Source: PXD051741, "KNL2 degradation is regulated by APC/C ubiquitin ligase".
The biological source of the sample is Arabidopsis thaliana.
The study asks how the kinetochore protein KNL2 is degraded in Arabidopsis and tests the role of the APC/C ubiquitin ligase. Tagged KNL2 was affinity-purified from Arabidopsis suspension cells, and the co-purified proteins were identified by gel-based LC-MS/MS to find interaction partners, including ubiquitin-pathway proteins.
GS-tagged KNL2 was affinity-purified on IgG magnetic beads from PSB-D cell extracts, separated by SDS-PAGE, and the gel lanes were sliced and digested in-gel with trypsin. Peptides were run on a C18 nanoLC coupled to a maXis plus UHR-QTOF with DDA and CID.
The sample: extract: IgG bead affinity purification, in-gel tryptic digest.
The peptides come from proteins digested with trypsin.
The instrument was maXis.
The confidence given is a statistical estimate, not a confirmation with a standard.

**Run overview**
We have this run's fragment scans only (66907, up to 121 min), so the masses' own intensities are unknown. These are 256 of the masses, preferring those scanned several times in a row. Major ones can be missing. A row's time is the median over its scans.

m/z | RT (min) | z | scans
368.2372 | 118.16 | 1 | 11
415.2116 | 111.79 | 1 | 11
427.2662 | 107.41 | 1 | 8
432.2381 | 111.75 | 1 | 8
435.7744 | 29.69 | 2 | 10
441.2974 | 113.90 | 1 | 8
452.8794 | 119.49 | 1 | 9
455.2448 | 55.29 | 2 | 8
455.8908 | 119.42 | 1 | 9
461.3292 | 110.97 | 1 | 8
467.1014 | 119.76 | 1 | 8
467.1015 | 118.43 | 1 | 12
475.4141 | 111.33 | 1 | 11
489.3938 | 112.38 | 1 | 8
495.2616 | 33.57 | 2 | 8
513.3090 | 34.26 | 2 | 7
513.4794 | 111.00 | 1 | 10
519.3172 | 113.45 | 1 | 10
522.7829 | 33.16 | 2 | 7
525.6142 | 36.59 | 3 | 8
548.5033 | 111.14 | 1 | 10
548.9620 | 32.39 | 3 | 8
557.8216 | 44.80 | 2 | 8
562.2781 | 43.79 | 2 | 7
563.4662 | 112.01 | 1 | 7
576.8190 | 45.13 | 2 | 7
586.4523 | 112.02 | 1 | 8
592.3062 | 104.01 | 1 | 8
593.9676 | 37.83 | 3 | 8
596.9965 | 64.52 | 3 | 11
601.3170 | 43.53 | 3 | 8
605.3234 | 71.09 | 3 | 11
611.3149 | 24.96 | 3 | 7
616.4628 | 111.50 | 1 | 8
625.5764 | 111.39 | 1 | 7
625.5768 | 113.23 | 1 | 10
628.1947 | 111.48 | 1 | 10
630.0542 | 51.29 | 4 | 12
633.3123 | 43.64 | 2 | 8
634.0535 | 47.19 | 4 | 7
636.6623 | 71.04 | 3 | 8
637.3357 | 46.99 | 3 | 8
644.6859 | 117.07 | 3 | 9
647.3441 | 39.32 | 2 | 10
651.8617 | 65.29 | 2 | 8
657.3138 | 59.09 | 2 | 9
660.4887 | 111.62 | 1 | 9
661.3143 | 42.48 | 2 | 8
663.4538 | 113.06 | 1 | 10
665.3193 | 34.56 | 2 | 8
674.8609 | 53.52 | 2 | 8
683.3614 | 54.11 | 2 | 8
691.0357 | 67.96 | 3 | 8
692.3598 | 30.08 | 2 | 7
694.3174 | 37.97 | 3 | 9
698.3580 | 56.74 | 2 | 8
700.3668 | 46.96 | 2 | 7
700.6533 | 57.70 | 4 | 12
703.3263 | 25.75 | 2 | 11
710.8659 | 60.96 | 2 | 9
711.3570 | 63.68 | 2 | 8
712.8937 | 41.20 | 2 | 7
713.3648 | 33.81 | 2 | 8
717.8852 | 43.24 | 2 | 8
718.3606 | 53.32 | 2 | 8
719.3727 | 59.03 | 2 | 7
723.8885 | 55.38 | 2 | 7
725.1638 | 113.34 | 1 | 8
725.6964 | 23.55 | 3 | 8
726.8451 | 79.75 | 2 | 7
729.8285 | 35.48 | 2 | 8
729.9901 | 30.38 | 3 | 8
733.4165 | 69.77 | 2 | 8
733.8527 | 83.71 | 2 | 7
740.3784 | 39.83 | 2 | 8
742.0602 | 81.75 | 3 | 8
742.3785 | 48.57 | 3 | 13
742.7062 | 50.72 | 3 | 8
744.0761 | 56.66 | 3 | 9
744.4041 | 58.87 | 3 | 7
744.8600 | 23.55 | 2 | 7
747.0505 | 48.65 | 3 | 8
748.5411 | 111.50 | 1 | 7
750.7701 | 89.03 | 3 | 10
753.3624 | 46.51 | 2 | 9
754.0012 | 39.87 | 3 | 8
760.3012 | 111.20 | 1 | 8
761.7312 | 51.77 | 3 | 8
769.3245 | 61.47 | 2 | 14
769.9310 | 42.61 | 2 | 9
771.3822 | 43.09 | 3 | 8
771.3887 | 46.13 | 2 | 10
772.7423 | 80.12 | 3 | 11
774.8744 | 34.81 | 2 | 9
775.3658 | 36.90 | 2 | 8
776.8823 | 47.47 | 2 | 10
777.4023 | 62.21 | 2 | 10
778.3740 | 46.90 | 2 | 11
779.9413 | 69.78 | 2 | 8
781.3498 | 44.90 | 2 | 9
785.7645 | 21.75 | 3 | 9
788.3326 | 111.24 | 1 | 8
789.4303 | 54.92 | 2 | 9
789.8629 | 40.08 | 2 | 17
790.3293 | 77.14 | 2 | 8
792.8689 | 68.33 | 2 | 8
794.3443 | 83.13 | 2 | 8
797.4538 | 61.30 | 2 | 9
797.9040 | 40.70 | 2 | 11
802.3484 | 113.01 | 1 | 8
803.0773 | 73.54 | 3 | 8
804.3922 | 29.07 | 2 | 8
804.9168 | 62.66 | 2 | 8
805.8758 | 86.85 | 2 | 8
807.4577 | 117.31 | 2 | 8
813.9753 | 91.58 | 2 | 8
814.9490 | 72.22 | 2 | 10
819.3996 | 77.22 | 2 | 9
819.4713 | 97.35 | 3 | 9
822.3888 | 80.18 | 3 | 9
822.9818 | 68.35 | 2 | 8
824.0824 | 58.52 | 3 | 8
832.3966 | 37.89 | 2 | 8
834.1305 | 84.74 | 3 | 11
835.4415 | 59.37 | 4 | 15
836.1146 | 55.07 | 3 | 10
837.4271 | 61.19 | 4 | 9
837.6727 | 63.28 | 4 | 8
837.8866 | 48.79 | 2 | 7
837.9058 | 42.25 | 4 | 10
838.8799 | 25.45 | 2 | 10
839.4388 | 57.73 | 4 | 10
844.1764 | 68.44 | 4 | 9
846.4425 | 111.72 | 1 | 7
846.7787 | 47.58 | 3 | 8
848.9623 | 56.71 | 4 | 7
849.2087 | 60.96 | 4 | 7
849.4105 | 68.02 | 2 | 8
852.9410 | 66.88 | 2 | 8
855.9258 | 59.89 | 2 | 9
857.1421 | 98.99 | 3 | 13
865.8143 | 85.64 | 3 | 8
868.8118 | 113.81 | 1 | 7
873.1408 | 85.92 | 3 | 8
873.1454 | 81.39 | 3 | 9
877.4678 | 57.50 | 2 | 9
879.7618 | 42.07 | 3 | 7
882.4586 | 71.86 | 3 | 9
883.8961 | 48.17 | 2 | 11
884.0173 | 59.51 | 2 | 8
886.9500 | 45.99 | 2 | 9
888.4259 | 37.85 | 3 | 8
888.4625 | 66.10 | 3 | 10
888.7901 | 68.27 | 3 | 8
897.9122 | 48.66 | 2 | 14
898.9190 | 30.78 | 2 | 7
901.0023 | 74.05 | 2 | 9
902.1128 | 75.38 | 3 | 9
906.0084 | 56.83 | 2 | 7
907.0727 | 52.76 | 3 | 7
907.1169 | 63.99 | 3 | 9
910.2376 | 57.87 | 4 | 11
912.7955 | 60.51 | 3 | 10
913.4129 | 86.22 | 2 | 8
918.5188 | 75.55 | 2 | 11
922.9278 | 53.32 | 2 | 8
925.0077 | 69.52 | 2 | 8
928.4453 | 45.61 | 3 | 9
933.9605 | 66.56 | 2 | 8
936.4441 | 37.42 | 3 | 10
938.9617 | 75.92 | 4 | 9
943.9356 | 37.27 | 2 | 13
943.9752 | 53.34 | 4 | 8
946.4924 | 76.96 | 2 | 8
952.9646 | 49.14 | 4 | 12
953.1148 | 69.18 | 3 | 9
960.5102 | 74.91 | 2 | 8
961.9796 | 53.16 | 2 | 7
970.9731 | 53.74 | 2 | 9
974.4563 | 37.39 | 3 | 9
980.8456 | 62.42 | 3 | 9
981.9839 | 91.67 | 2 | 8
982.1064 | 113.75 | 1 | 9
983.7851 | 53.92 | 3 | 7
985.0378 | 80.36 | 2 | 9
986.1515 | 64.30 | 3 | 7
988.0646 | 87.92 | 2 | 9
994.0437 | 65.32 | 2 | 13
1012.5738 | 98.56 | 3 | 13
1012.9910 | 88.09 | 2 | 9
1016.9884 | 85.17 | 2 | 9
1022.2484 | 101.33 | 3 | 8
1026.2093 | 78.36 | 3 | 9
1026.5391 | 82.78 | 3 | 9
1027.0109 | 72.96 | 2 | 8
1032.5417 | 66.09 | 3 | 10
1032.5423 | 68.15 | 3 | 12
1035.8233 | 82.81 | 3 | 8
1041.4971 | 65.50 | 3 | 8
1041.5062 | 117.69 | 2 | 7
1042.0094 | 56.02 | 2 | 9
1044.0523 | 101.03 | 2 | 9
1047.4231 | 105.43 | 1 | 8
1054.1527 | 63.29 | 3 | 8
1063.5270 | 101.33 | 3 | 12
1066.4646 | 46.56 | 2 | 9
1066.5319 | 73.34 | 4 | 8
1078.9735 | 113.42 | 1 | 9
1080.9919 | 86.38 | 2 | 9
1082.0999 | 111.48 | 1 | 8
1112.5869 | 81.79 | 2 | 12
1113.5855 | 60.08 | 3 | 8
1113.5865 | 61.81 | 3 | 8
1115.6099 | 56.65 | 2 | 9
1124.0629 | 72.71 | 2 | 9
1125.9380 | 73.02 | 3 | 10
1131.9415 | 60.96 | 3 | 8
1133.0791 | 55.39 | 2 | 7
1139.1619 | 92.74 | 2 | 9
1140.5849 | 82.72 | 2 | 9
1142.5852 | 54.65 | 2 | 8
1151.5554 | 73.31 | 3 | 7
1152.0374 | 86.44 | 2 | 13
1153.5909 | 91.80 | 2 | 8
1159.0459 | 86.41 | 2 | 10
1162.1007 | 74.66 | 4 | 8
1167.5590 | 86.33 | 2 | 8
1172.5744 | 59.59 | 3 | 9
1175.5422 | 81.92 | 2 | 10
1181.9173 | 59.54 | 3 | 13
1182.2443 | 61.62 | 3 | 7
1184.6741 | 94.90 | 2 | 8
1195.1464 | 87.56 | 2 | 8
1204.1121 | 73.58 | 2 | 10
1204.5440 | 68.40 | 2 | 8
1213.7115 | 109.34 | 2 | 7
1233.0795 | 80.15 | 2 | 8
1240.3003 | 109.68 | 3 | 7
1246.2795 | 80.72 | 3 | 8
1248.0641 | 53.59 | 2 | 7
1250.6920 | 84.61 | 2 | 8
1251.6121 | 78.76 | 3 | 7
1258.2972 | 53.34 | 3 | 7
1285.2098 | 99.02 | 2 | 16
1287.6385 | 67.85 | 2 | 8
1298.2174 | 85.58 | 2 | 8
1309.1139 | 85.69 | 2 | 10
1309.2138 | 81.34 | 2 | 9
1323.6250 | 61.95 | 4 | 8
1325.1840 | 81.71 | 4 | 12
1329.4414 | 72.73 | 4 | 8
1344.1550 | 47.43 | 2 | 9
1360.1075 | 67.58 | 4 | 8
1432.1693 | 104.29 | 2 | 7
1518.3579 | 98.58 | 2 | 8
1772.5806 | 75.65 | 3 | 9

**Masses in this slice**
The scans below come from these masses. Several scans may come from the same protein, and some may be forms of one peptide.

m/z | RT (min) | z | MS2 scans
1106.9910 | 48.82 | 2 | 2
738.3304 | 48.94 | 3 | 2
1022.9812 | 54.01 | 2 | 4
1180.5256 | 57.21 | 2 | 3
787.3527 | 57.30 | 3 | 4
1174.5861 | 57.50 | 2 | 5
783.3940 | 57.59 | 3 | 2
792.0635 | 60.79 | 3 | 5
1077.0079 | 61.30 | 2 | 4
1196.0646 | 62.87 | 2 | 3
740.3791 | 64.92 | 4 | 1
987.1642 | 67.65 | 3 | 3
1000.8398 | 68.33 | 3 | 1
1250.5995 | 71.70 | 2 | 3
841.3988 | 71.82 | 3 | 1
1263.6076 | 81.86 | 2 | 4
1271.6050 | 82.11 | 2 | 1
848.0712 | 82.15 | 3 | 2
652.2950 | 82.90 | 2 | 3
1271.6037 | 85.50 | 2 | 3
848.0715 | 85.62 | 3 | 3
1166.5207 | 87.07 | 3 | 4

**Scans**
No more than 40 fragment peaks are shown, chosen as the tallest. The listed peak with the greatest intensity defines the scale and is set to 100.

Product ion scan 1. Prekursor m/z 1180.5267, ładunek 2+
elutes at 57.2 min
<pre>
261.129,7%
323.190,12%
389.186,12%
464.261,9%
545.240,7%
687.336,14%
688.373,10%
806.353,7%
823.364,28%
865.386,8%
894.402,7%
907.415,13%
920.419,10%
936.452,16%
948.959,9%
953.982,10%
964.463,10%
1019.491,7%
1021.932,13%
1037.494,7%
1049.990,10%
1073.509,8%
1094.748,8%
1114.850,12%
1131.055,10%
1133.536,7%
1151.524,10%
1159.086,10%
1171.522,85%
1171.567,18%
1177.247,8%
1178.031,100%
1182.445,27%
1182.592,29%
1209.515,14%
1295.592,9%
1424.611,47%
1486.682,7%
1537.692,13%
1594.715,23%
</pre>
Suggested sequence: FAVDEGFGLTNSGGNADEDAAFR
Posterior probability: 90%
Close rivals: none close
Ion assignments: 464.26 y4, 894.40 y8, 1209.52 y12, 1424.61 y14 +TN, 1594.72 y16 +GL, 1021.93 y20 2+, 823.36 b8, 936.45 b9 +L, 1037.49 b10 +T, 1151.52 b11 +N, 1295.59 b13 +SG, 1537.69 b16 +GNA, 1019.49 b10-H2O, 1133.54 b11-H2O, 1171.52 precursor-H2O 2+

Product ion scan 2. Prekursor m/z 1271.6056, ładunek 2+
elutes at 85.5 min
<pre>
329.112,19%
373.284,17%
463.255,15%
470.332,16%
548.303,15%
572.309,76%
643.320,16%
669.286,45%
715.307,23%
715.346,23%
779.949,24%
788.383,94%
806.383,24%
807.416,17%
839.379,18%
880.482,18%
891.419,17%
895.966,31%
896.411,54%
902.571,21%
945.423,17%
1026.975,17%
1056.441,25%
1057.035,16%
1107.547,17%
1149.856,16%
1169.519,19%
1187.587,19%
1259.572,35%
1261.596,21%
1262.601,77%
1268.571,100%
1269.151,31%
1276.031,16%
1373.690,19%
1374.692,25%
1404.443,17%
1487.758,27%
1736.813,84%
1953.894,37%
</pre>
Suggested sequence: [Acetyl]-LSFTVSEPEDLLLC[Carbamidomethyl]GGLESYDR
Posterior probability: 40%
Close rivals: none close
Ion assignments: 669.29 y5, 839.38 y7 +GL, 896.41 y8 +G, 1056.44 y9 +C[Carbamidomethyl], 1169.52 y10 +L, 1736.81 y15, 806.38 b7, 1373.69 b12, 572.31 b5-H2O, 788.38 b7-H2O, 1262.60 precursor-H2O 2+, 1374.69 b12 isotope

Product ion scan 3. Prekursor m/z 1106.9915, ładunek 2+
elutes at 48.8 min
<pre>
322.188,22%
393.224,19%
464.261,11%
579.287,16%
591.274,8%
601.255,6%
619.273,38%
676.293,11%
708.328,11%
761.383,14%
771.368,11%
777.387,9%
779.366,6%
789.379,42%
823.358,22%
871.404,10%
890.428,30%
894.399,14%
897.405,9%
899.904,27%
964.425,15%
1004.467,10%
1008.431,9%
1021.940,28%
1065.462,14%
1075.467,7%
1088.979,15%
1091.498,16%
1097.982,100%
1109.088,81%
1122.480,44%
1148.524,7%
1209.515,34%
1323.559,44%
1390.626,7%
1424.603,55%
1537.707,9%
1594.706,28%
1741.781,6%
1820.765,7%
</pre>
Compared with scan 1, this peptide measures about 147.07 Da lighter. The peaks in common include that scan's y4, y8, y12, y14, y16 and y20 2+. Moved by the same mass: scan 1's b8 to 676.29 (b7 here), b9 to 789.38 (b8 here), b10 to 890.43 (b9 here), b11 to 1004.47 (b10 here), b13 to 1148.52 (b12 here).
Suggested sequence: AVDEGFGLTNSGGNADEDAAFR
Posterior probability: 99%
Close rivals: none close
Ion assignments: 322.19 y2 +FR, 393.22 y3 +A, 464.26 y4 +A, 579.29 y5 +D, 708.33 y6 +E, 823.36 y7 +D, 894.40 y8 +A, 1008.43 y9 +N, 1065.46 y10 +G, 1122.48 y11 +G, 1209.52 y12 +S, 1323.56 y13 +N, 1424.60 y14 +T, 1594.71 y16 +GL, 1741.78 y17 +F, 899.90 y18 2+ +G, 964.43 y19 2+ +E, 1021.94 y20 2+ +D, 619.27 b6, 676.29 b7 +G, 789.38 b8 +L, 890.43 b9 +T, 1004.47 b10 +N, 1091.50 b11 +S, 1148.52 b12 +G, 1390.63 b15 +GNA, 1820.77 b19, 601.26 b6-H2O, 771.37 b8-H2O, 591.27 a6, 761.38 a8, 1097.98 precursor-H2O 2+

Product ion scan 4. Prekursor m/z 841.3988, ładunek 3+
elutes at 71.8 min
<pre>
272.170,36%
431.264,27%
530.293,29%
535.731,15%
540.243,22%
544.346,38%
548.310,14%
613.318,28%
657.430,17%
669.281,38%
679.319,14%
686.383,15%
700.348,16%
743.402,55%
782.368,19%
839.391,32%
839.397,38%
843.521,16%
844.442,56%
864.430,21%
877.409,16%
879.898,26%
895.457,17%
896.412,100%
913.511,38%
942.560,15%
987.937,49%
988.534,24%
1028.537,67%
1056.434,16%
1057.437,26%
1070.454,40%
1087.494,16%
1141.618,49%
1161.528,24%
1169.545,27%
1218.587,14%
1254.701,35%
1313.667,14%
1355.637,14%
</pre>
Suggested sequence: LSFTVSEPEDLLLC[Carbamidomethyl]GGLESYDR with a sodium ion in place of a proton (+21.982 Da); the site is not settled
Posterior probability: 40%
Close rivals: none close
Ion assignments: 540.24 y4, 669.28 y5 +E, 782.37 y6 +L, 839.39 y7 +G, 896.41 y8 +G, 1056.43 y9 +C[Carbamidomethyl], 1169.55 y10 +L, 879.90 y15 2+, 987.94 y17 2+ +SE, 1161.53 y20 2+ +FTV, 548.31 b5, 530.29 b5-H2O

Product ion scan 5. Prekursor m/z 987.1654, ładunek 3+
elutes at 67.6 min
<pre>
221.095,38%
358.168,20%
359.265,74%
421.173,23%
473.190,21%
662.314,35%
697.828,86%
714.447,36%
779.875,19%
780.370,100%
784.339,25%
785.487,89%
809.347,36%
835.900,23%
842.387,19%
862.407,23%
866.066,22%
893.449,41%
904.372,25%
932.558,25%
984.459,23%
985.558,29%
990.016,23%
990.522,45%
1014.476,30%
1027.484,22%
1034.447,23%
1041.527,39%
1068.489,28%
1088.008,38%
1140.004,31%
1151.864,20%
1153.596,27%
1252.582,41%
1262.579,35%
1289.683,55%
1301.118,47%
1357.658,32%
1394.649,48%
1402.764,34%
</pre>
Suggested sequence: DDINSAHSLGLEAAYIN[Deamidated]QNFAQQVLVK
Posterior probability: 60%
Close rivals: DDINSAHSLGLEAAYINQN[Deamidated]FAQQVLVK (confidence 25%); DDINSAHSLGLEAAYINQ[Deamidated]NFAQQVLVK (confidence 5%)
Ion assignments, taking the likeliest candidate: 359.27 y3 +LVK, 714.45 y6 +QQV, 785.49 y7 +A, 932.56 y8 +F, 1289.68 y11 +N[Deamidated]QN, 1402.76 y12 +I, 1252.58 b12, 662.31 b13 2+ +A, 1394.65 b14 +A, 697.83 b14 2+, 835.90 b16 2+ +YI, 1014.48 b19 2+ +N[Deamidated]QN, 1088.01 b20 2+ +F, 1301.12 b24 2+, 1357.66 b25 2+ +L

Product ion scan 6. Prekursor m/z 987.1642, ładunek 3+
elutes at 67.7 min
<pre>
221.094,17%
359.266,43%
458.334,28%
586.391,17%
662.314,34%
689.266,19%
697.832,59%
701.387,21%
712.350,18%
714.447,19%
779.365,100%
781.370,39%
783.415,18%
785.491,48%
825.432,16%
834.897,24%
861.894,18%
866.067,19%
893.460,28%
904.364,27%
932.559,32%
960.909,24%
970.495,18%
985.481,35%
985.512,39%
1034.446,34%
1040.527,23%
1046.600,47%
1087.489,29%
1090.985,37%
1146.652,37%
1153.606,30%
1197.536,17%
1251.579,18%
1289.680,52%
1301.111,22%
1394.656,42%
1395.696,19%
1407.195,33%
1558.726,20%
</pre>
Suggested sequence: DDINSAHSLGLEAAYIN[Deamidated]QNFAQQVLVK
Posterior probability: 75%
Close rivals: DDINSAHSLGLEAAYINQ[Deamidated]NFAQQVLVK (confidence 15%)
Ion assignments, taking the likeliest candidate: 359.27 y3 +LVK, 458.33 y4 +V, 586.39 y5 +Q, 714.45 y6 +Q, 785.49 y7 +A, 932.56 y8 +F, 1046.60 y9 +N, 1289.68 y11 +N[Deamidated]Q, 783.42 y13 2+ +YI, 662.31 b13 2+, 1394.66 b14 +A, 697.83 b14 2+, 779.37 b15 2+ +Y, 1251.58 b23 2+, 1301.11 b24 2+ +V, 1407.20 b26 2+ +LV

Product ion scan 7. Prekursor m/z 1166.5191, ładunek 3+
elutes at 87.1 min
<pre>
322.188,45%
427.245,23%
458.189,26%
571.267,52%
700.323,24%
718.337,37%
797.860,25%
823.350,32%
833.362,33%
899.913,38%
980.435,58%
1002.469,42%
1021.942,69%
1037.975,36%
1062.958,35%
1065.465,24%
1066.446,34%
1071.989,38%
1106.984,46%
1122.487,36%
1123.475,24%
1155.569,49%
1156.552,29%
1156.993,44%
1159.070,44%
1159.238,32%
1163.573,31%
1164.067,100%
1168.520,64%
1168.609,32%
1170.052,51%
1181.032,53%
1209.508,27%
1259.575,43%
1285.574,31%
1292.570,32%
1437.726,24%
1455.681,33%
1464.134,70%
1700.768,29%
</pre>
Against scan 3, the neutral mass is about 1284.57 Da heavier. Shared peaks include that scan's y2, y7, y10, y11, y12, y18 2+ and y20 2+.
Suggested sequence: SDPSAIFDFSAFAVDEGFGLTNSGGNADEDAAFR
Posterior probability: 90%
Close rivals: none close
Ion assignments: 322.19 y2 +FR, 823.35 y7, 1065.47 y10 +GNA, 1122.49 y11 +G, 1209.51 y12 +S, 797.86 y16 2+, 899.91 y18 2+ +GF, 1021.94 y20 2+ +DE, 1106.98 y22 2+ +AV, 1259.58 y25 2+ +SAF, 1464.13 y28 2+ +FDF, 458.19 b5, 571.27 b6 +I, 718.34 b7 +F, 833.36 b8 +D, 980.44 b9 +F, 1285.57 b12 +SAF, 1455.68 b14 +AV, 1062.96 y21-NH3 2+, 700.32 b7-H2O

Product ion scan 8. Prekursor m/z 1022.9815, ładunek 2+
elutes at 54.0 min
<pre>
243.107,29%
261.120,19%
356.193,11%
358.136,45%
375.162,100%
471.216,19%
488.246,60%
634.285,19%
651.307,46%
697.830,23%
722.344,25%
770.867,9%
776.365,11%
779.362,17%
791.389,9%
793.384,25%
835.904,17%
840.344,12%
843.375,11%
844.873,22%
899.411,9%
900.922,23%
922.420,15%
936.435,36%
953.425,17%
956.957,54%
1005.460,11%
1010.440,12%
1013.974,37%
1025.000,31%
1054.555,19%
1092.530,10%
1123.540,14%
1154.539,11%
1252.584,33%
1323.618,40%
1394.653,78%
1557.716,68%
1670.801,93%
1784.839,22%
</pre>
Suggested sequence: DDINSAHSLGLEAAYINQN
Posterior probability: 99%
Close rivals: none close
Ion assignments: 261.12 y2 +QN, 375.16 y3 +N, 488.25 y4 +I, 651.31 y5 +Y, 722.34 y6 +A, 793.38 y7 +A, 922.42 y8 +E, 1092.53 y10 +GL, 840.34 b8, 953.43 b9 +L, 1123.54 b11 +GL, 1252.58 b12 +E, 1323.62 b13 +A, 1394.65 b14 +A, 697.83 b14 2+, 1557.72 b15 +Y, 779.36 b15 2+, 1670.80 b16 +I, 835.90 b16 2+, 1784.84 b17 +N, 956.96 b18 2+ +Q, 243.11 y2-H2O, 358.14 y3-NH3, 471.22 y4-NH3, 634.29 y5-NH3, 776.37 y7-NH3, 1013.97 precursor-H2O 2+, 356.19 INQ internal

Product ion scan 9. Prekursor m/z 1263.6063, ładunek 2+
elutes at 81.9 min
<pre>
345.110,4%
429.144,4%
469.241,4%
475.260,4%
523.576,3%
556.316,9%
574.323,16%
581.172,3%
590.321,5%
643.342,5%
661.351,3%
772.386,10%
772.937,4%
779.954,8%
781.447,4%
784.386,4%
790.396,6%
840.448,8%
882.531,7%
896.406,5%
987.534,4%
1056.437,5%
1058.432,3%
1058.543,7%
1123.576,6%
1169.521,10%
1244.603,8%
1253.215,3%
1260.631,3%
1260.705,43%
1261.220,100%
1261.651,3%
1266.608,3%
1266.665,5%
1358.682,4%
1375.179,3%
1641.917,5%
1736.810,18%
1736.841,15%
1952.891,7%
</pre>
Suggested sequence: [Delta:H(2)C(2)]-LSFTVSEPEDLLLC[Carbamidomethyl]GGLESYDR
Posterior probability: 40%
Close rivals: none close
Ion assignments: 896.41 y8, 1056.44 y9 +C[Carbamidomethyl], 1169.52 y10 +L, 1736.81 y15, 1952.89 y17 +SE, 475.26 b4, 574.32 b5 +V, 661.35 b6 +S, 790.40 b7 +E, 1244.60 b11, 556.32 b5-H2O, 643.34 b6-H2O, 772.39 b7-H2O

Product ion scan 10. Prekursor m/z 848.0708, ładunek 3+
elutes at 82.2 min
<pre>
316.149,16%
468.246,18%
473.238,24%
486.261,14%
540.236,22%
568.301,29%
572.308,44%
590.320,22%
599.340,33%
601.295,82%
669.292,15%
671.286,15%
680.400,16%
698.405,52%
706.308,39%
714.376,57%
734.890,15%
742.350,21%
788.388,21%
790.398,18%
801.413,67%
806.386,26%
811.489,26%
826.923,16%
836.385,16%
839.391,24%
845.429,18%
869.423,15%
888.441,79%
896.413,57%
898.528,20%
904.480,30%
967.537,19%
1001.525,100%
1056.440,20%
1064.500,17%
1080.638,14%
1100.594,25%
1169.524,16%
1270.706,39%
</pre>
Suggested sequence: [Acetyl]-LSFTVSEPEDLLLC[Carbamidomethyl]GGLESYDR
Posterior probability: 40%
Close rivals: none close
Ion assignments: 540.24 y4, 669.29 y5 +E, 839.39 y7 +GL, 896.41 y8 +G, 1056.44 y9 +C[Carbamidomethyl], 1169.52 y10 +L, 590.32 b5, 806.39 b7 +SE, 473.24 b4-H2O, 572.31 b5-H2O, 788.39 b7-H2O, 316.15 VSE internal, 568.30 PEDLL internal

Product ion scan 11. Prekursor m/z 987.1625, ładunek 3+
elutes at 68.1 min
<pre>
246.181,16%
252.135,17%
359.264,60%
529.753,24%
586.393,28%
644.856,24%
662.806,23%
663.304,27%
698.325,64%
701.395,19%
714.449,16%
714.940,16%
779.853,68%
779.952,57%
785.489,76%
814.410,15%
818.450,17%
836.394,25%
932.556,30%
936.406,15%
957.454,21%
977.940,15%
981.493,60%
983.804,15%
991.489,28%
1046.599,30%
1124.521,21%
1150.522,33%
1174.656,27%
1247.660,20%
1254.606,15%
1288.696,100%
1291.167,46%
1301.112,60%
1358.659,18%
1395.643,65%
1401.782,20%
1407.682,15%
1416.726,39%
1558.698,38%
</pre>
Suggested sequence: DDIN[Deamidated]SAHSLGLEAAYINQNFAQQVLVK
Posterior probability: 85%
Close rivals: none close
Ion assignments: 246.18 y2 +VK, 359.26 y3 +L, 586.39 y5 +QV, 714.45 y6 +Q, 785.49 y7 +A, 932.56 y8 +F, 1046.60 y9 +N, 1174.66 y10 +Q, 1288.70 y11 +N, 644.86 y11 2+, 1401.78 y12 +I, 701.40 y12 2+, 818.45 y14 2+ +AY, 1124.52 b11, 662.81 b13 2+ +EA, 1395.64 b14 +A, 698.33 b14 2+, 1558.70 b15 +Y, 779.85 b15 2+, 836.39 b16 2+ +I, 957.45 b18 2+ +NQ, 1301.11 b24 2+, 936.41 b9-H2O, 981.49 precursor-NH3 3+, 663.30 b13 2+ isotope

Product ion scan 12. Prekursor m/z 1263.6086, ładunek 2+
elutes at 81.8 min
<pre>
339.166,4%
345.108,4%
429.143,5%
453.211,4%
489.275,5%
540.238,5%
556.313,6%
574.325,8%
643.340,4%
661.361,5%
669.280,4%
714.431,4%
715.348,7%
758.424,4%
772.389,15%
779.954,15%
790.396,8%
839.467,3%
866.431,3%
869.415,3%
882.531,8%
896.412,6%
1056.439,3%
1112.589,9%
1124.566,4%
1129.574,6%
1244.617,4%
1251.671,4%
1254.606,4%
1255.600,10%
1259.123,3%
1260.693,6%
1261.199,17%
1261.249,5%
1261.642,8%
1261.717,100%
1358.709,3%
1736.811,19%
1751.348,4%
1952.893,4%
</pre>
Suggested sequence: [Delta:H(2)C(2)]-LSFTVSEPEDLLLC[Carbamidomethyl]GGLESYDR
Posterior probability: 35%
Close rivals: none close
Ion assignments: 453.21 y3 +YDR, 540.24 y4 +S, 669.28 y5 +E, 896.41 y8 +GGL, 1056.44 y9 +C[Carbamidomethyl], 1736.81 y15, 1952.89 y17 +SE, 574.33 b5, 661.36 b6 +S, 790.40 b7 +E, 1244.62 b11, 556.31 b5-H2O, 643.34 b6-H2O, 772.39 b7-H2O, 1254.61 precursor-H2O 2+

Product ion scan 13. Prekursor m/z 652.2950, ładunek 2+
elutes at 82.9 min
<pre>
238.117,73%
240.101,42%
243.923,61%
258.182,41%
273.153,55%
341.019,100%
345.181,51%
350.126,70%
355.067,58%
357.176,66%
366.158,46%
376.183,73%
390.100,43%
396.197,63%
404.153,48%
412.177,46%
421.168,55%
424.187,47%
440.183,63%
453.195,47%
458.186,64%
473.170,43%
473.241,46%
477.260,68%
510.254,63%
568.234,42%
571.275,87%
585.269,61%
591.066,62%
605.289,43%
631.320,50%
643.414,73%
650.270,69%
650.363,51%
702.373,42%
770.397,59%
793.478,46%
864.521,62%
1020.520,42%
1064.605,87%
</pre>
Suggested sequence: SDPSAIFDFSAF
Posterior probability: 60%
Close rivals: none close
Ion assignments: 458.19 b5, 571.28 b6 +I, 568.23 y5-H2O, 440.18 b5-H2O

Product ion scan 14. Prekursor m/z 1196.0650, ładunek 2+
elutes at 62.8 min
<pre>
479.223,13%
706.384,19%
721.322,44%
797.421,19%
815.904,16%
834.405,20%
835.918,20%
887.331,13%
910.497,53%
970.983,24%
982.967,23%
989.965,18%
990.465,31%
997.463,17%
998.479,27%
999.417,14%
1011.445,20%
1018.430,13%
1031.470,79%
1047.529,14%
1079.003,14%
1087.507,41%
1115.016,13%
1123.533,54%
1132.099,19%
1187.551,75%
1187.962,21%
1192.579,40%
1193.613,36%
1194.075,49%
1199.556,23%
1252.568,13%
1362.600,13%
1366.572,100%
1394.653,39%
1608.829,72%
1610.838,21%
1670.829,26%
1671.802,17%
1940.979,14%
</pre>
Compared with scan 8, this peptide measures about 346.17 Da heavier. Recurring here: that scan's b11, b12 and b14. Shifted by that mass: scan 8's y3 to 721.32 (y6 here), y4 to 834.41 (y7 here), y5 to 997.46 (y8 here).
Suggested sequence: DDINSAHSLGLEAAYINQNFAQ
Posterior probability: 90%
Close rivals: none close
Ion assignments: 479.22 y4, 721.32 y6 +NQ, 834.41 y7 +I, 997.46 y8 +Y, 1123.53 b11, 1252.57 b12 +E, 1394.65 b14 +AA, 1087.51 b20 2+, 1079.00 b20-NH3 2+, 1187.55 precursor-NH3 2+

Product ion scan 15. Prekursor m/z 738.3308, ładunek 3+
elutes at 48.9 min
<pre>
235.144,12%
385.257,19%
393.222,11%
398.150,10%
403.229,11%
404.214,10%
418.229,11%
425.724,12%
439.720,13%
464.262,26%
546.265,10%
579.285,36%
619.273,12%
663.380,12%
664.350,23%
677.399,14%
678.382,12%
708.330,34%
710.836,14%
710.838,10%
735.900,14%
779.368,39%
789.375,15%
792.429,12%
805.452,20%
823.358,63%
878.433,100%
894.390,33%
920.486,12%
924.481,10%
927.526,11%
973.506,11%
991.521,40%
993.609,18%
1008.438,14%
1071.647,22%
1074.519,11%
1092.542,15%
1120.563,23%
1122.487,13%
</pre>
Same neutral mass as scan 3, in a different charge state and at about the same time. The peaks in common include that scan's y3, y4, y5, y6, y7, y8, y9 and y11.
Suggested sequence: AVDEGFGLTNSGGNADEDAAFR
Posterior probability: 90%
Close rivals: none close
Ion assignments: 393.22 y3 +AFR, 464.26 y4 +A, 579.29 y5 +D, 708.33 y6 +E, 823.36 y7 +D, 894.39 y8 +A, 1008.44 y9 +N, 1122.49 y11 +GG, 619.27 b6, 789.38 b8 +GL

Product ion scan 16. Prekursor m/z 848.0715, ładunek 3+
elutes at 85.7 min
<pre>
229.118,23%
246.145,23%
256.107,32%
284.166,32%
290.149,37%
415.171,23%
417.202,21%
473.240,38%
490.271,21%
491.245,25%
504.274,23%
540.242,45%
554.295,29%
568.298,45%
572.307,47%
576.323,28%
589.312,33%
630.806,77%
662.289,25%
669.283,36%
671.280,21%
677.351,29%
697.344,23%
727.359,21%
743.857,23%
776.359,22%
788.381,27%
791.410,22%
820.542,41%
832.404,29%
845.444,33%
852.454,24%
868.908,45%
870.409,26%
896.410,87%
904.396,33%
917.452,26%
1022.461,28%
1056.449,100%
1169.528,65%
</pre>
Suggested sequence: [Acetyl]-LSFTVSEPEDLLLC[Carbamidomethyl]GGLESYDR
Posterior probability: 40%
Close rivals: none close
Ion assignments: 290.15 y2 +DR, 540.24 y4 +SY, 669.28 y5 +E, 896.41 y8 +GGL, 1056.45 y9 +C[Carbamidomethyl], 1169.53 y10 +L, 868.91 y15 2+, 491.25 b4, 677.35 b6 +VS, 473.24 b4-H2O, 572.31 b5-H2O, 788.38 b7-H2O, 229.12 DL internal, 568.30 PEDLL internal

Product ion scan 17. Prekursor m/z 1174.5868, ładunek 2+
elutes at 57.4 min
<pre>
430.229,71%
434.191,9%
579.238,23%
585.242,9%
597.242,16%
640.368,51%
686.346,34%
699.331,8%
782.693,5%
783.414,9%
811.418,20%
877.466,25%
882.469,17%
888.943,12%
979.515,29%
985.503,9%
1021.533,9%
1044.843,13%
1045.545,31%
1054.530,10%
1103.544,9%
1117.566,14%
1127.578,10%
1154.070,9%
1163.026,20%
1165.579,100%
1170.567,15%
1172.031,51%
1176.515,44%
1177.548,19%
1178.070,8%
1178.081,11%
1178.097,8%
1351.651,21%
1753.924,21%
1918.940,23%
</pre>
Suggested sequence: DGSPLDLLSVHETSQEPLPEGK
Posterior probability: 60%
Close rivals: none close
Ion assignments: 430.23 y4, 640.37 y6 +PL, 1351.65 y12, 882.47 y16 2+, 811.42 b8, 1918.94 b18, 979.52 b10-H2O, 1165.58 precursor-H2O 2+

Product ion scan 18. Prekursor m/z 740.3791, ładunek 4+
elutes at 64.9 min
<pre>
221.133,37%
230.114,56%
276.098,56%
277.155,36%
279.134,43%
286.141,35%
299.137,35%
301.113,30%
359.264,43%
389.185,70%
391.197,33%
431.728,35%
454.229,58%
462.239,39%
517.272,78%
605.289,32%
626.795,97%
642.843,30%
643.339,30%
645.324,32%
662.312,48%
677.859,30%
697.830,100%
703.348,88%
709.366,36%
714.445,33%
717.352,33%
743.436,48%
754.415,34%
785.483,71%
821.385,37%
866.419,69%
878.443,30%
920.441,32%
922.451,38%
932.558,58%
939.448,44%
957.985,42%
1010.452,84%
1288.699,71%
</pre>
Compared with scan 11, this peptide measures about 0.98 Da lighter. Shared peaks include scan 11's y3, y6, y7, y8 and y11. Moved by the same mass, divided by the ion's charge: scan 11's b13 2+ to 662.31, b14 2+ to 697.83.
Suggested sequence: DDINSAHSLGLEAAYINQNFAQQVLVK
Posterior probability: 90%
Close rivals: none close
Ion assignments: 359.26 y3 +LVK, 714.45 y6 +QQV, 785.48 y7 +A, 932.56 y8 +F, 1288.70 y11 +NQN, 1010.45 b10, 626.80 b12 2+ +LE, 662.31 b13 2+ +A, 697.83 b14 2+ +A, 391.20 YIN internal

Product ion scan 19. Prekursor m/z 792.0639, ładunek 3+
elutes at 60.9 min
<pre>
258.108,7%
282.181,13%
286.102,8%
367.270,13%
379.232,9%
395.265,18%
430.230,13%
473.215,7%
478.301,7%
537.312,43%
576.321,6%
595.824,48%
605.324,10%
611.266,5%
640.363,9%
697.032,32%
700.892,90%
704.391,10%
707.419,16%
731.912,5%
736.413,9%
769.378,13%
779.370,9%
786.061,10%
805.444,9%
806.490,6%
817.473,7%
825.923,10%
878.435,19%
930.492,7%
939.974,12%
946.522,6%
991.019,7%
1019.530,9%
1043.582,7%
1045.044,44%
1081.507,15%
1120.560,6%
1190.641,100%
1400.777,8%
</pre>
Suggested sequence: [Delta:H(2)C(2)]-DGSPLDLLSVHETSQEPLPEGK
Posterior probability: 35%
Close rivals: none close
Ion assignments: 430.23 y4, 640.36 y6 +PL, 769.38 y14 2+, 825.92 y15 2+ +L, 939.97 y17 2+ +DL, 1045.04 y19 2+ +PL, 697.03 y19 3+, 286.10 b3 +[Delta:H(2)C(2)]-DGS, 611.27 b6 +PLD, 258.11 a3, 786.06 precursor-H2O 3+

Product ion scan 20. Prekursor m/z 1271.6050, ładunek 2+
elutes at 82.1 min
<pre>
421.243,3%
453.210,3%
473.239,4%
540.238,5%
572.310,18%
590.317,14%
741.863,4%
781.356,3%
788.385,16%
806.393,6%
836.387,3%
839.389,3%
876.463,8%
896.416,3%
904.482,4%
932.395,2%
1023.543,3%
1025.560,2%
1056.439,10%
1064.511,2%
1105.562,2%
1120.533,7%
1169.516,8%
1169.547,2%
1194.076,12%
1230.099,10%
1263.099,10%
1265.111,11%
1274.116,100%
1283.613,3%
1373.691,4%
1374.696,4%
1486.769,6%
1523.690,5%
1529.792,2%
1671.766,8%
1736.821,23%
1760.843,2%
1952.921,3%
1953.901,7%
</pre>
Suggested sequence: [Acetyl]-LSFTVSEPEDLLLC[Carbamidomethyl]GGLESYDR
Posterior probability: 40%
Close rivals: none close
Ion assignments: 453.21 y3 +YDR, 540.24 y4 +S, 839.39 y7 +GLE, 896.42 y8 +G, 1056.44 y9 +C[Carbamidomethyl], 1169.52 y10 +L, 1736.82 y15, 1952.92 y17 +SE, 1194.08 y21 2+, 590.32 b5, 806.39 b7 +SE, 1373.69 b12, 1486.77 b13 +L, 1760.84 b16 +C[Carbamidomethyl]GG, 473.24 b4-H2O, 572.31 b5-H2O, 788.39 b7-H2O, 1263.10 precursor-NH3 2+, 1374.70 b12 isotope

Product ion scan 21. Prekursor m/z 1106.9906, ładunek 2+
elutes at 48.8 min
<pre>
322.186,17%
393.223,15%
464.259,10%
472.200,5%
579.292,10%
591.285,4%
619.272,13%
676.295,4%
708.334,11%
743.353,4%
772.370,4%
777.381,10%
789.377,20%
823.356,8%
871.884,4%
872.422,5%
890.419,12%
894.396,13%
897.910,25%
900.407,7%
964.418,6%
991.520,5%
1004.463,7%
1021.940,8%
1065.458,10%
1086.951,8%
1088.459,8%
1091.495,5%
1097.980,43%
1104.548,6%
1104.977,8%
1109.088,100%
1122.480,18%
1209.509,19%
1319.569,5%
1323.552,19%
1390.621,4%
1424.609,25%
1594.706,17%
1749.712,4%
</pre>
Same precursor as scan 3 and at about the same time. Recurring here: that scan's y10, y11, y12, y13, y14, y16, y19 2+ and y20 2+.
Suggested sequence: AVDEGFGLTNSGGNADEDAAFR
Posterior probability: 99%
Close rivals: none close
Ion assignments: 322.19 y2 +FR, 393.22 y3 +A, 464.26 y4 +A, 579.29 y5 +D, 708.33 y6 +E, 823.36 y7 +D, 894.40 y8 +A, 1065.46 y10 +GN, 1122.48 y11 +G, 1209.51 y12 +S, 1323.55 y13 +N, 1424.61 y14 +T, 1594.71 y16 +GL, 964.42 y19 2+ +EGF, 1021.94 y20 2+ +D, 472.20 b5, 619.27 b6 +F, 676.30 b7 +G, 789.38 b8 +L, 890.42 b9 +T, 1004.46 b10 +N, 1091.50 b11 +S, 1319.57 b14 +GGN, 1390.62 b15 +A, 1749.71 b18 +DED, 872.42 b9-H2O, 1097.98 precursor-H2O 2+

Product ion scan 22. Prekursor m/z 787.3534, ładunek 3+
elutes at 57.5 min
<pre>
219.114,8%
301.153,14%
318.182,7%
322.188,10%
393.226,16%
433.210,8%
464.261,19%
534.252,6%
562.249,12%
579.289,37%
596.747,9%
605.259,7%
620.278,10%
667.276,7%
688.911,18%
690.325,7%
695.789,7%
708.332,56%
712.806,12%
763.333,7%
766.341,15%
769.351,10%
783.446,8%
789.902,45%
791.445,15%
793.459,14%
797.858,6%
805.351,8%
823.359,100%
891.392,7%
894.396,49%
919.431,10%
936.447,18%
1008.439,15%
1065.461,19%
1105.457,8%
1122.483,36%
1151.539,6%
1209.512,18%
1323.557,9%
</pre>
Same neutral mass as scan 1, at another charge and at about the same time. Shared peaks include that scan's b8, b9, b11, y4, y8 and y12.
Suggested sequence: FAVDEGFGLTNSGGNADEDAAFR
Posterior probability: 99%
Close rivals: none close
Ion assignments: 322.19 y2 +FR, 393.23 y3 +A, 464.26 y4 +A, 579.29 y5 +D, 708.33 y6 +E, 894.40 y8 +AD, 1008.44 y9 +N, 1065.46 y10 +G, 1122.48 y11 +G, 1209.51 y12 +S, 605.26 y12 2+, 1323.56 y13 +N, 712.81 y14 2+ +T, 769.35 y15 2+ +L, 797.86 y16 2+ +G, 219.11 b2 +FA, 318.18 b3 +V, 433.21 b4 +D, 562.25 b5 +E, 766.34 b7 +GF, 823.36 b8 +G, 936.45 b9 +L, 1151.54 b11 +TN, 690.33 y6-H2O, 1105.46 y11-NH3, 596.75 y12-NH3 2+, 891.39 y18-NH3 2+, 805.35 b8-H2O, 534.25 a5

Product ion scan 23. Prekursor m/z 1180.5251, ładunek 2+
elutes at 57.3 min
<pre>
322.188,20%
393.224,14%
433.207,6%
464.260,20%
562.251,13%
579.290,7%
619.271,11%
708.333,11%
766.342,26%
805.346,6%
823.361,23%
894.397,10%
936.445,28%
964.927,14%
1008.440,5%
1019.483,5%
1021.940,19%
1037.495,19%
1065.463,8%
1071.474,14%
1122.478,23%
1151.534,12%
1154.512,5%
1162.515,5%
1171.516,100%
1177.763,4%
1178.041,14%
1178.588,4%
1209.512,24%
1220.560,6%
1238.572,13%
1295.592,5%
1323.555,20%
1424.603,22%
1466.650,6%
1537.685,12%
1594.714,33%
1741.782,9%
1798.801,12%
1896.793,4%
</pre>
Same neutral mass as scan 22, at another charge and at about the same time. The peaks in common include scan 22's y5, y6, y8, y9, y10, y11, y12 and y13.
Suggested sequence: FAVDEGFGLTNSGGNADEDAAFR
Posterior probability: 99%
Close rivals: none close
Ion assignments: 322.19 y2 +FR, 393.22 y3 +A, 464.26 y4 +A, 579.29 y5 +D, 708.33 y6 +E, 894.40 y8 +AD, 1008.44 y9 +N, 1065.46 y10 +G, 1122.48 y11 +G, 1209.51 y12 +S, 1323.56 y13 +N, 1424.60 y14 +T, 1594.71 y16 +GL, 1741.78 y17 +F, 1798.80 y18 +G, 1021.94 y20 2+ +DE, 1071.47 y21 2+ +V, 433.21 b4, 562.25 b5 +E, 619.27 b6 +G, 766.34 b7 +F, 823.36 b8 +G, 936.45 b9 +L, 1037.50 b10 +T, 1151.53 b11 +N, 1238.57 b12 +S, 1295.59 b13 +G, 1466.65 b15 +GN, 1537.69 b16 +A, 1896.79 b19 +DED, 805.35 b8-H2O, 1019.48 b10-H2O, 1220.56 b12-H2O, 1171.52 precursor-H2O 2+

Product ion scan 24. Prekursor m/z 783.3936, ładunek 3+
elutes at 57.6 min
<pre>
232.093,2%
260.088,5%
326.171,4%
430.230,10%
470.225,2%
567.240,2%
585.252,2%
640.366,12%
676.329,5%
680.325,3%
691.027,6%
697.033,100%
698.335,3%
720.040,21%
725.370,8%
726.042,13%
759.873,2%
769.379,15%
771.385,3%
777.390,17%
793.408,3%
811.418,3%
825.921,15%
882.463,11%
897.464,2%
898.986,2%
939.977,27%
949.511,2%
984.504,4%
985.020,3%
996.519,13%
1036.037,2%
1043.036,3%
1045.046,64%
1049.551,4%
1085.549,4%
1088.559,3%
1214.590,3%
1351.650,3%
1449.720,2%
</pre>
Suggested sequence: DGSPLDLLSVHETSQEPLPEGK
Posterior probability: 99%
Close rivals: none close
Ion assignments: 430.23 y4, 640.37 y6 +PL, 897.46 y8 +QE, 984.50 y9 +S, 1085.55 y10 +T, 1214.59 y11 +E, 1351.65 y12 +H, 676.33 y12 2+, 769.38 y14 2+ +SV, 825.92 y15 2+ +L, 882.46 y16 2+ +L, 939.98 y17 2+ +D, 996.52 y18 2+ +L, 1045.05 y19 2+ +P, 697.03 y19 3+, 1088.56 y20 2+ +S, 726.04 y20 3+, 260.09 b3 +DGS, 470.23 b5 +PL, 585.25 b6 +D, 698.34 b7 +L, 811.42 b8 +L, 1036.04 y19-H2O 2+, 567.24 b6-H2O, 680.33 b7-H2O, 793.41 b8-H2O, 232.09 a3, 777.39 precursor-H2O 3+, 326.17 PLD internal

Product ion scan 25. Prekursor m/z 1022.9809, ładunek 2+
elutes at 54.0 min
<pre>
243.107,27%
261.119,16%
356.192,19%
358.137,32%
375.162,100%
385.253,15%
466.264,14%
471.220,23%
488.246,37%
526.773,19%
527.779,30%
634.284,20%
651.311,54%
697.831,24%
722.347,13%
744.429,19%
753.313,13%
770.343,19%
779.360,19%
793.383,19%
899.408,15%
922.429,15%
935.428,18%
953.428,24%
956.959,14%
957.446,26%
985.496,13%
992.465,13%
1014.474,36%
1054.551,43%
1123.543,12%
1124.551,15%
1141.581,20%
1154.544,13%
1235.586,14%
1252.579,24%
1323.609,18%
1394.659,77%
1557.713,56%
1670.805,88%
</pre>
The same precursor as scan 8 and at about the same time. Recurring here: that scan's b18 2+, y2, y3, y4, y5, y6, y7 and y8.
Suggested sequence: DDINSAHSLGLEAAYINQN
Posterior probability: 99%
Close rivals: none close
Ion assignments: 261.12 y2 +QN, 375.16 y3 +N, 488.25 y4 +I, 651.31 y5 +Y, 722.35 y6 +A, 793.38 y7 +A, 922.43 y8 +E, 753.31 b7, 953.43 b9 +SL, 1123.54 b11 +GL, 1252.58 b12 +E, 1323.61 b13 +A, 1394.66 b14 +A, 697.83 b14 2+, 1557.71 b15 +Y, 779.36 b15 2+, 1670.81 b16 +I, 956.96 b18 2+ +NQ, 243.11 y2-H2O, 358.14 y3-NH3, 471.22 y4-NH3, 634.28 y5-NH3, 935.43 b9-H2O, 770.34 b15-H2O 2+, 1014.47 precursor-NH3 2+, 356.19 INQ internal, 1124.55 b11 isotope

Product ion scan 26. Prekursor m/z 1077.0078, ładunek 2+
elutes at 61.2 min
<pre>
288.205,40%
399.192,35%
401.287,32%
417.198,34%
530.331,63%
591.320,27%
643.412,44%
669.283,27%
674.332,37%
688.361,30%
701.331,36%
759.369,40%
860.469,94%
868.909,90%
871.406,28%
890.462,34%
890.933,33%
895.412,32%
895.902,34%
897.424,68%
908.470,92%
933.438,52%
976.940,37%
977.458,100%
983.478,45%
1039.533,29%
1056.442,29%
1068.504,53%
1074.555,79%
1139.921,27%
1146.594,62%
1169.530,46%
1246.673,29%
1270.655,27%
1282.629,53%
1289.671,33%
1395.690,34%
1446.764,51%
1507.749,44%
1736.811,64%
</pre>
Suggested sequence: TVSEPEDLLLC[Carbamidomethyl]GGLESYDR
Posterior probability: 90%
Close rivals: none close
Ion assignments: 669.28 y5, 1056.44 y9, 1169.53 y10 +L, 1282.63 y11 +L, 1395.69 y12 +L, 1736.81 y15 +PED, 868.91 y15 2+, 933.44 y16 2+ +E, 976.94 y17 2+ +S, 417.20 b4, 871.41 b8, 399.19 b4-H2O, 1068.50 precursor-NH3 2+

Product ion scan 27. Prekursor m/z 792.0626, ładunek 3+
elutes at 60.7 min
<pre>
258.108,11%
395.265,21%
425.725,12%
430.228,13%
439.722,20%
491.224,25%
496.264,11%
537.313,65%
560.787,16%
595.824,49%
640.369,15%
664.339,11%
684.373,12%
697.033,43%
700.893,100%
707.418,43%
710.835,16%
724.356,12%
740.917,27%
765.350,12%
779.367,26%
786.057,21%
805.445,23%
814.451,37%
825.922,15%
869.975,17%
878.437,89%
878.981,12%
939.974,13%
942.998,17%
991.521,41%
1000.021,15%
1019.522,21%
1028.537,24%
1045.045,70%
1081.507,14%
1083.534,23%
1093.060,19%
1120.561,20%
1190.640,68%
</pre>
Suggested sequence: [Delta:H(2)C(2)]-DGSPLDLLSVHETSQEPLPEGK
Posterior probability: 35%
Close rivals: none close
Ion assignments: 430.23 y4, 640.37 y6 +PL, 825.92 y15 2+, 939.97 y17 2+ +DL, 1045.05 y19 2+ +PL, 697.03 y19 3+, 724.36 b7, 258.11 a3, 786.06 precursor-H2O 3+

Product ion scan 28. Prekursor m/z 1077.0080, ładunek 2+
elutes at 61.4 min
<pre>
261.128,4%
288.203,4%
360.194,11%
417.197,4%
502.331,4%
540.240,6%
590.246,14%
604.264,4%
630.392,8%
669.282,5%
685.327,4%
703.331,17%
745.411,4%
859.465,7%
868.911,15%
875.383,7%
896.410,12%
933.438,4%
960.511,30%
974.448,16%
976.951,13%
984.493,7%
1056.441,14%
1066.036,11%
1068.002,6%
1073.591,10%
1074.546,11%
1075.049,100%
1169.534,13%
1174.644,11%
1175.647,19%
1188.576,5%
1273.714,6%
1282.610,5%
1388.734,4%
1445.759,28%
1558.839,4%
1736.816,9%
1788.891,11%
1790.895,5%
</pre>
Same precursor as scan 26 and at about the same time. Shared peaks include that scan's y5, y9, y10, y11, y15, y15 2+, y16 2+ and y17 2+.
Suggested sequence: TVSEPEDLLLC[Carbamidomethyl]GGLESYDR
Posterior probability: 99%
Close rivals: none close
Ion assignments: 540.24 y4, 669.28 y5 +E, 896.41 y8 +GGL, 1056.44 y9 +C[Carbamidomethyl], 1169.53 y10 +L, 1282.61 y11 +L, 1736.82 y15, 868.91 y15 2+, 933.44 y16 2+ +E, 976.95 y17 2+ +S, 417.20 b4, 984.49 b9, 1068.00 precursor-H2O 2+

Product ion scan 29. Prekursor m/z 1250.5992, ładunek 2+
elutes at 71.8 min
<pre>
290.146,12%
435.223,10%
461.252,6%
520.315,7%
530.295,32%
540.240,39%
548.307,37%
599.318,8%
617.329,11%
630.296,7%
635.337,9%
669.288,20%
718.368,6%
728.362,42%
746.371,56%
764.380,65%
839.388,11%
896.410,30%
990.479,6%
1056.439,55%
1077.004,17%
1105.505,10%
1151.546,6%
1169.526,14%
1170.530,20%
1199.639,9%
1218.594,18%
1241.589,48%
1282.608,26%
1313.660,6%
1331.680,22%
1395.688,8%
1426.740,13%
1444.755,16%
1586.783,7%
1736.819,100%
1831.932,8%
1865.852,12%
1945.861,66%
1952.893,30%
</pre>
Against scan 28, this peptide measures about 347.18 Da heavier. Recurring here: scan 28's y4, y5, y8, y9, y10, y11 and y15. Moved by the same mass: that scan's b4 to 764.38 (b7 here), b9 to 1331.68 (b12 here).
Suggested sequence: LSFTVSEPEDLLLC[Carbamidomethyl]GGLESYDR
Posterior probability: 99%
Close rivals: none close
Ion assignments: 290.15 y2 +DR, 540.24 y4 +SY, 669.29 y5 +E, 839.39 y7 +GL, 896.41 y8 +G, 1056.44 y9 +C[Carbamidomethyl], 1169.53 y10 +L, 1282.61 y11 +L, 1395.69 y12 +L, 1736.82 y15 +PED, 1865.85 y16 +E, 1952.89 y17 +S, 1077.00 y19 2+ +TV, 548.31 b5, 635.34 b6 +S, 764.38 b7 +E, 990.48 b9 +PE, 1105.51 b10 +D, 1218.59 b11 +L, 1331.68 b12 +L, 1444.76 b13 +L, 530.30 b5-H2O, 617.33 b6-H2O, 746.37 b7-H2O, 1313.66 b12-H2O, 1426.74 b13-H2O, 1586.78 b14-H2O, 520.32 a5, 1241.59 precursor-H2O 2+, 435.22 SFTV internal, 1170.53 y10 isotope

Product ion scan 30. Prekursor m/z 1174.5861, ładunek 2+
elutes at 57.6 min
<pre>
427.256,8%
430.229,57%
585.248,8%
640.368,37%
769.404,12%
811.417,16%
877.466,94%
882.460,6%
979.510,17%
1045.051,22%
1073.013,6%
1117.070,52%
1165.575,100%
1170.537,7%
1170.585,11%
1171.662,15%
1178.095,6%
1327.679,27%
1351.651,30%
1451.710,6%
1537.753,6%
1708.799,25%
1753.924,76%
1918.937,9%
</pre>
Same neutral mass as scan 24, in a different charge state and at about the same time. Shared peaks include that scan's b6, b8, y4, y6, y12, y16 2+ and y19 2+.
Suggested sequence: DGSPLDLLSVHETSQEPLPEGK
Posterior probability: 90%
Close rivals: none close
Ion assignments: 430.23 y4, 640.37 y6 +PL, 769.40 y7 +E, 1351.65 y12, 1537.75 y14 +SV, 882.46 y16 2+ +LL, 1045.05 y19 2+ +PLD, 1117.07 y21 2+ +GS, 585.25 b6, 811.42 b8 +LL, 1451.71 b14, 1708.80 b16 +QE, 1918.94 b18 +PL, 1073.01 b20 2+ +PE, 979.51 b10-H2O, 1165.58 precursor-H2O 2+

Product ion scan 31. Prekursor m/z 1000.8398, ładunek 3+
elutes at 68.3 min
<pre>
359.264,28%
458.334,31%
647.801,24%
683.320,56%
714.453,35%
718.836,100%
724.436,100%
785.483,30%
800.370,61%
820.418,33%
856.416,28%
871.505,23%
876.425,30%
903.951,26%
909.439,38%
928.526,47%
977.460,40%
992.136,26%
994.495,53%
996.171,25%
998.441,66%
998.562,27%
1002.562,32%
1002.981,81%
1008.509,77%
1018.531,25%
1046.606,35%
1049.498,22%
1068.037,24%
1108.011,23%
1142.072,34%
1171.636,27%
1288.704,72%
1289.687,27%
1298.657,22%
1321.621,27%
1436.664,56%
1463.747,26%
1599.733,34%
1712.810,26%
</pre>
Suggested sequence: no peptide assigned

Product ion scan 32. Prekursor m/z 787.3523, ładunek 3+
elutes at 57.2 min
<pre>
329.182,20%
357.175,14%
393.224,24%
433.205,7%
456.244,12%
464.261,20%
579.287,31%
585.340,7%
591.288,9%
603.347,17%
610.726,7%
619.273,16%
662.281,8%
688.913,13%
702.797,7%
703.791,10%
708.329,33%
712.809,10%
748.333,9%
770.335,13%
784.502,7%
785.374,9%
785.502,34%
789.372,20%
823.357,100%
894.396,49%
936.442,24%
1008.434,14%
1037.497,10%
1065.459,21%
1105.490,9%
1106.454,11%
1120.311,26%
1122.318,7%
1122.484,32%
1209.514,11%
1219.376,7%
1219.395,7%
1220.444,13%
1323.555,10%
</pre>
Same neutral mass as scan 23, in a different charge state and at about the same time. The peaks in common include that scan's y5, y6, y8, y9, y10, y11, y12 and y13.
Suggested sequence: FAVDEGFGLTNSGGNADEDAAFR
Posterior probability: 99%
Close rivals: none close
Ion assignments: 393.22 y3 +AFR, 464.26 y4 +A, 579.29 y5 +D, 708.33 y6 +E, 894.40 y8 +AD, 1008.43 y9 +N, 1065.46 y10 +G, 1122.48 y11 +G, 1209.51 y12 +S, 1323.56 y13 +N, 662.28 y13 2+, 712.81 y14 2+ +T, 433.21 b4, 619.27 b6 +EG, 823.36 b8 +FG, 936.44 b9 +L, 1037.50 b10 +T, 703.79 y14-H2O 2+, 748.33 b7-H2O, 329.18 LTN internal

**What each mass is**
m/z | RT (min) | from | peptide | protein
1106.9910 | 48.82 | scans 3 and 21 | AVDEGFGLTNSGGNADEDAAFR | Eukaryotic translation initiation factor 3 subunit D (Q9FKV6)
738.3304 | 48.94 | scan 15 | AVDEGFGLTNSGGNADEDAAFR | Eukaryotic translation initiation factor 3 subunit D (Q9FKV6)
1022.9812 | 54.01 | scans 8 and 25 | DDINSAHSLGLEAAYINQN | Eukaryotic translation initiation factor 3 subunit D (Q9FKV6)
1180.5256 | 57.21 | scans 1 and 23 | FAVDEGFGLTNSGGNADEDAAFR | Eukaryotic translation initiation factor 3 subunit D (Q9FKV6)
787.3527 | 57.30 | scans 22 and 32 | FAVDEGFGLTNSGGNADEDAAFR | Eukaryotic translation initiation factor 3 subunit D (Q9FKV6)
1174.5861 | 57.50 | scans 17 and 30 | DGSPLDLLSVHETSQEPLPEGK | Eukaryotic translation initiation factor 3 subunit D (Q9FKV6)
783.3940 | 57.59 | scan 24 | DGSPLDLLSVHETSQEPLPEGK | Eukaryotic translation initiation factor 3 subunit D (Q9FKV6)
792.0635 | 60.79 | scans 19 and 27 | [Delta:H(2)C(2)]-DGSPLDLLSVHETSQEPLPEGK (only a guess) | Eukaryotic translation initiation factor 3 subunit D (Q9FKV6), if the peptide is right
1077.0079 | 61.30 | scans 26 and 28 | TVSEPEDLLLC[Carbamidomethyl]GGLESYDR | Eukaryotic translation initiation factor 3 subunit D (Q9FKV6)
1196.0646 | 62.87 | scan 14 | DDINSAHSLGLEAAYINQNFAQ | Eukaryotic translation initiation factor 3 subunit D (Q9FKV6)
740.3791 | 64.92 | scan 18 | DDINSAHSLGLEAAYINQNFAQQVLVK | Eukaryotic translation initiation factor 3 subunit D (Q9FKV6)
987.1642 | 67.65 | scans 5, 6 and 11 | DDIN[Deamidated]SAHSLGLEAAYINQNFAQQVLVK | Eukaryotic translation initiation factor 3 subunit D (Q9FKV6)
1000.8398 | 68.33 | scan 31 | unlabelled | -
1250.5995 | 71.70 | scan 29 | LSFTVSEPEDLLLC[Carbamidomethyl]GGLESYDR | Eukaryotic translation initiation factor 3 subunit D (Q9FKV6)
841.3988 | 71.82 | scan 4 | LSFTVSEPEDLLLC[Carbamidomethyl]GGLESYDR with a sodium ion in place of a proton (+21.982 Da); the site is not settled (only a guess) | Eukaryotic translation initiation factor 3 subunit D (Q9FKV6), if the peptide is right
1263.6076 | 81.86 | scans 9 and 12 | [Delta:H(2)C(2)]-LSFTVSEPEDLLLC[Carbamidomethyl]GGLESYDR (only a guess) | Eukaryotic translation initiation factor 3 subunit D (Q9FKV6), if the peptide is right
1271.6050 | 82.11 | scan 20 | [Acetyl]-LSFTVSEPEDLLLC[Carbamidomethyl]GGLESYDR (only a guess) | Eukaryotic translation initiation factor 3 subunit D (Q9FKV6), if the peptide is right
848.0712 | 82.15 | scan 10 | [Acetyl]-LSFTVSEPEDLLLC[Carbamidomethyl]GGLESYDR (only a guess) | Eukaryotic translation initiation factor 3 subunit D (Q9FKV6), if the peptide is right
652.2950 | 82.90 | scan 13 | SDPSAIFDFSAF (uncertain) | Eukaryotic translation initiation factor 3 subunit D (Q9FKV6), if the peptide is right
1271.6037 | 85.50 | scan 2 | [Acetyl]-LSFTVSEPEDLLLC[Carbamidomethyl]GGLESYDR (only a guess) | Eukaryotic translation initiation factor 3 subunit D (Q9FKV6), if the peptide is right
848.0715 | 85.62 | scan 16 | [Acetyl]-LSFTVSEPEDLLLC[Carbamidomethyl]GGLESYDR (only a guess) | Eukaryotic translation initiation factor 3 subunit D (Q9FKV6), if the peptide is right
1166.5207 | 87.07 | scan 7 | SDPSAIFDFSAFAVDEGFGLTNSGGNADEDAAFR | Eukaryotic translation initiation factor 3 subunit D (Q9FKV6)

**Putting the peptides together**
- Scans 1, 3, 5, 6, 7, 8, 11, 14, 15, 18, 21, 22, 23, 24, 25, 26, 28, 29, 30 and 32: 9 peptides of Eukaryotic translation initiation factor 3 subunit D (At5g44320, Q9FKV6). These scans cover residues 74-107, 201-222 and 301-349 of its 588 residues. Scans 2, 4, 9, 10, 12, 13, 16, 17, 19, 20 and 27 may belong here too.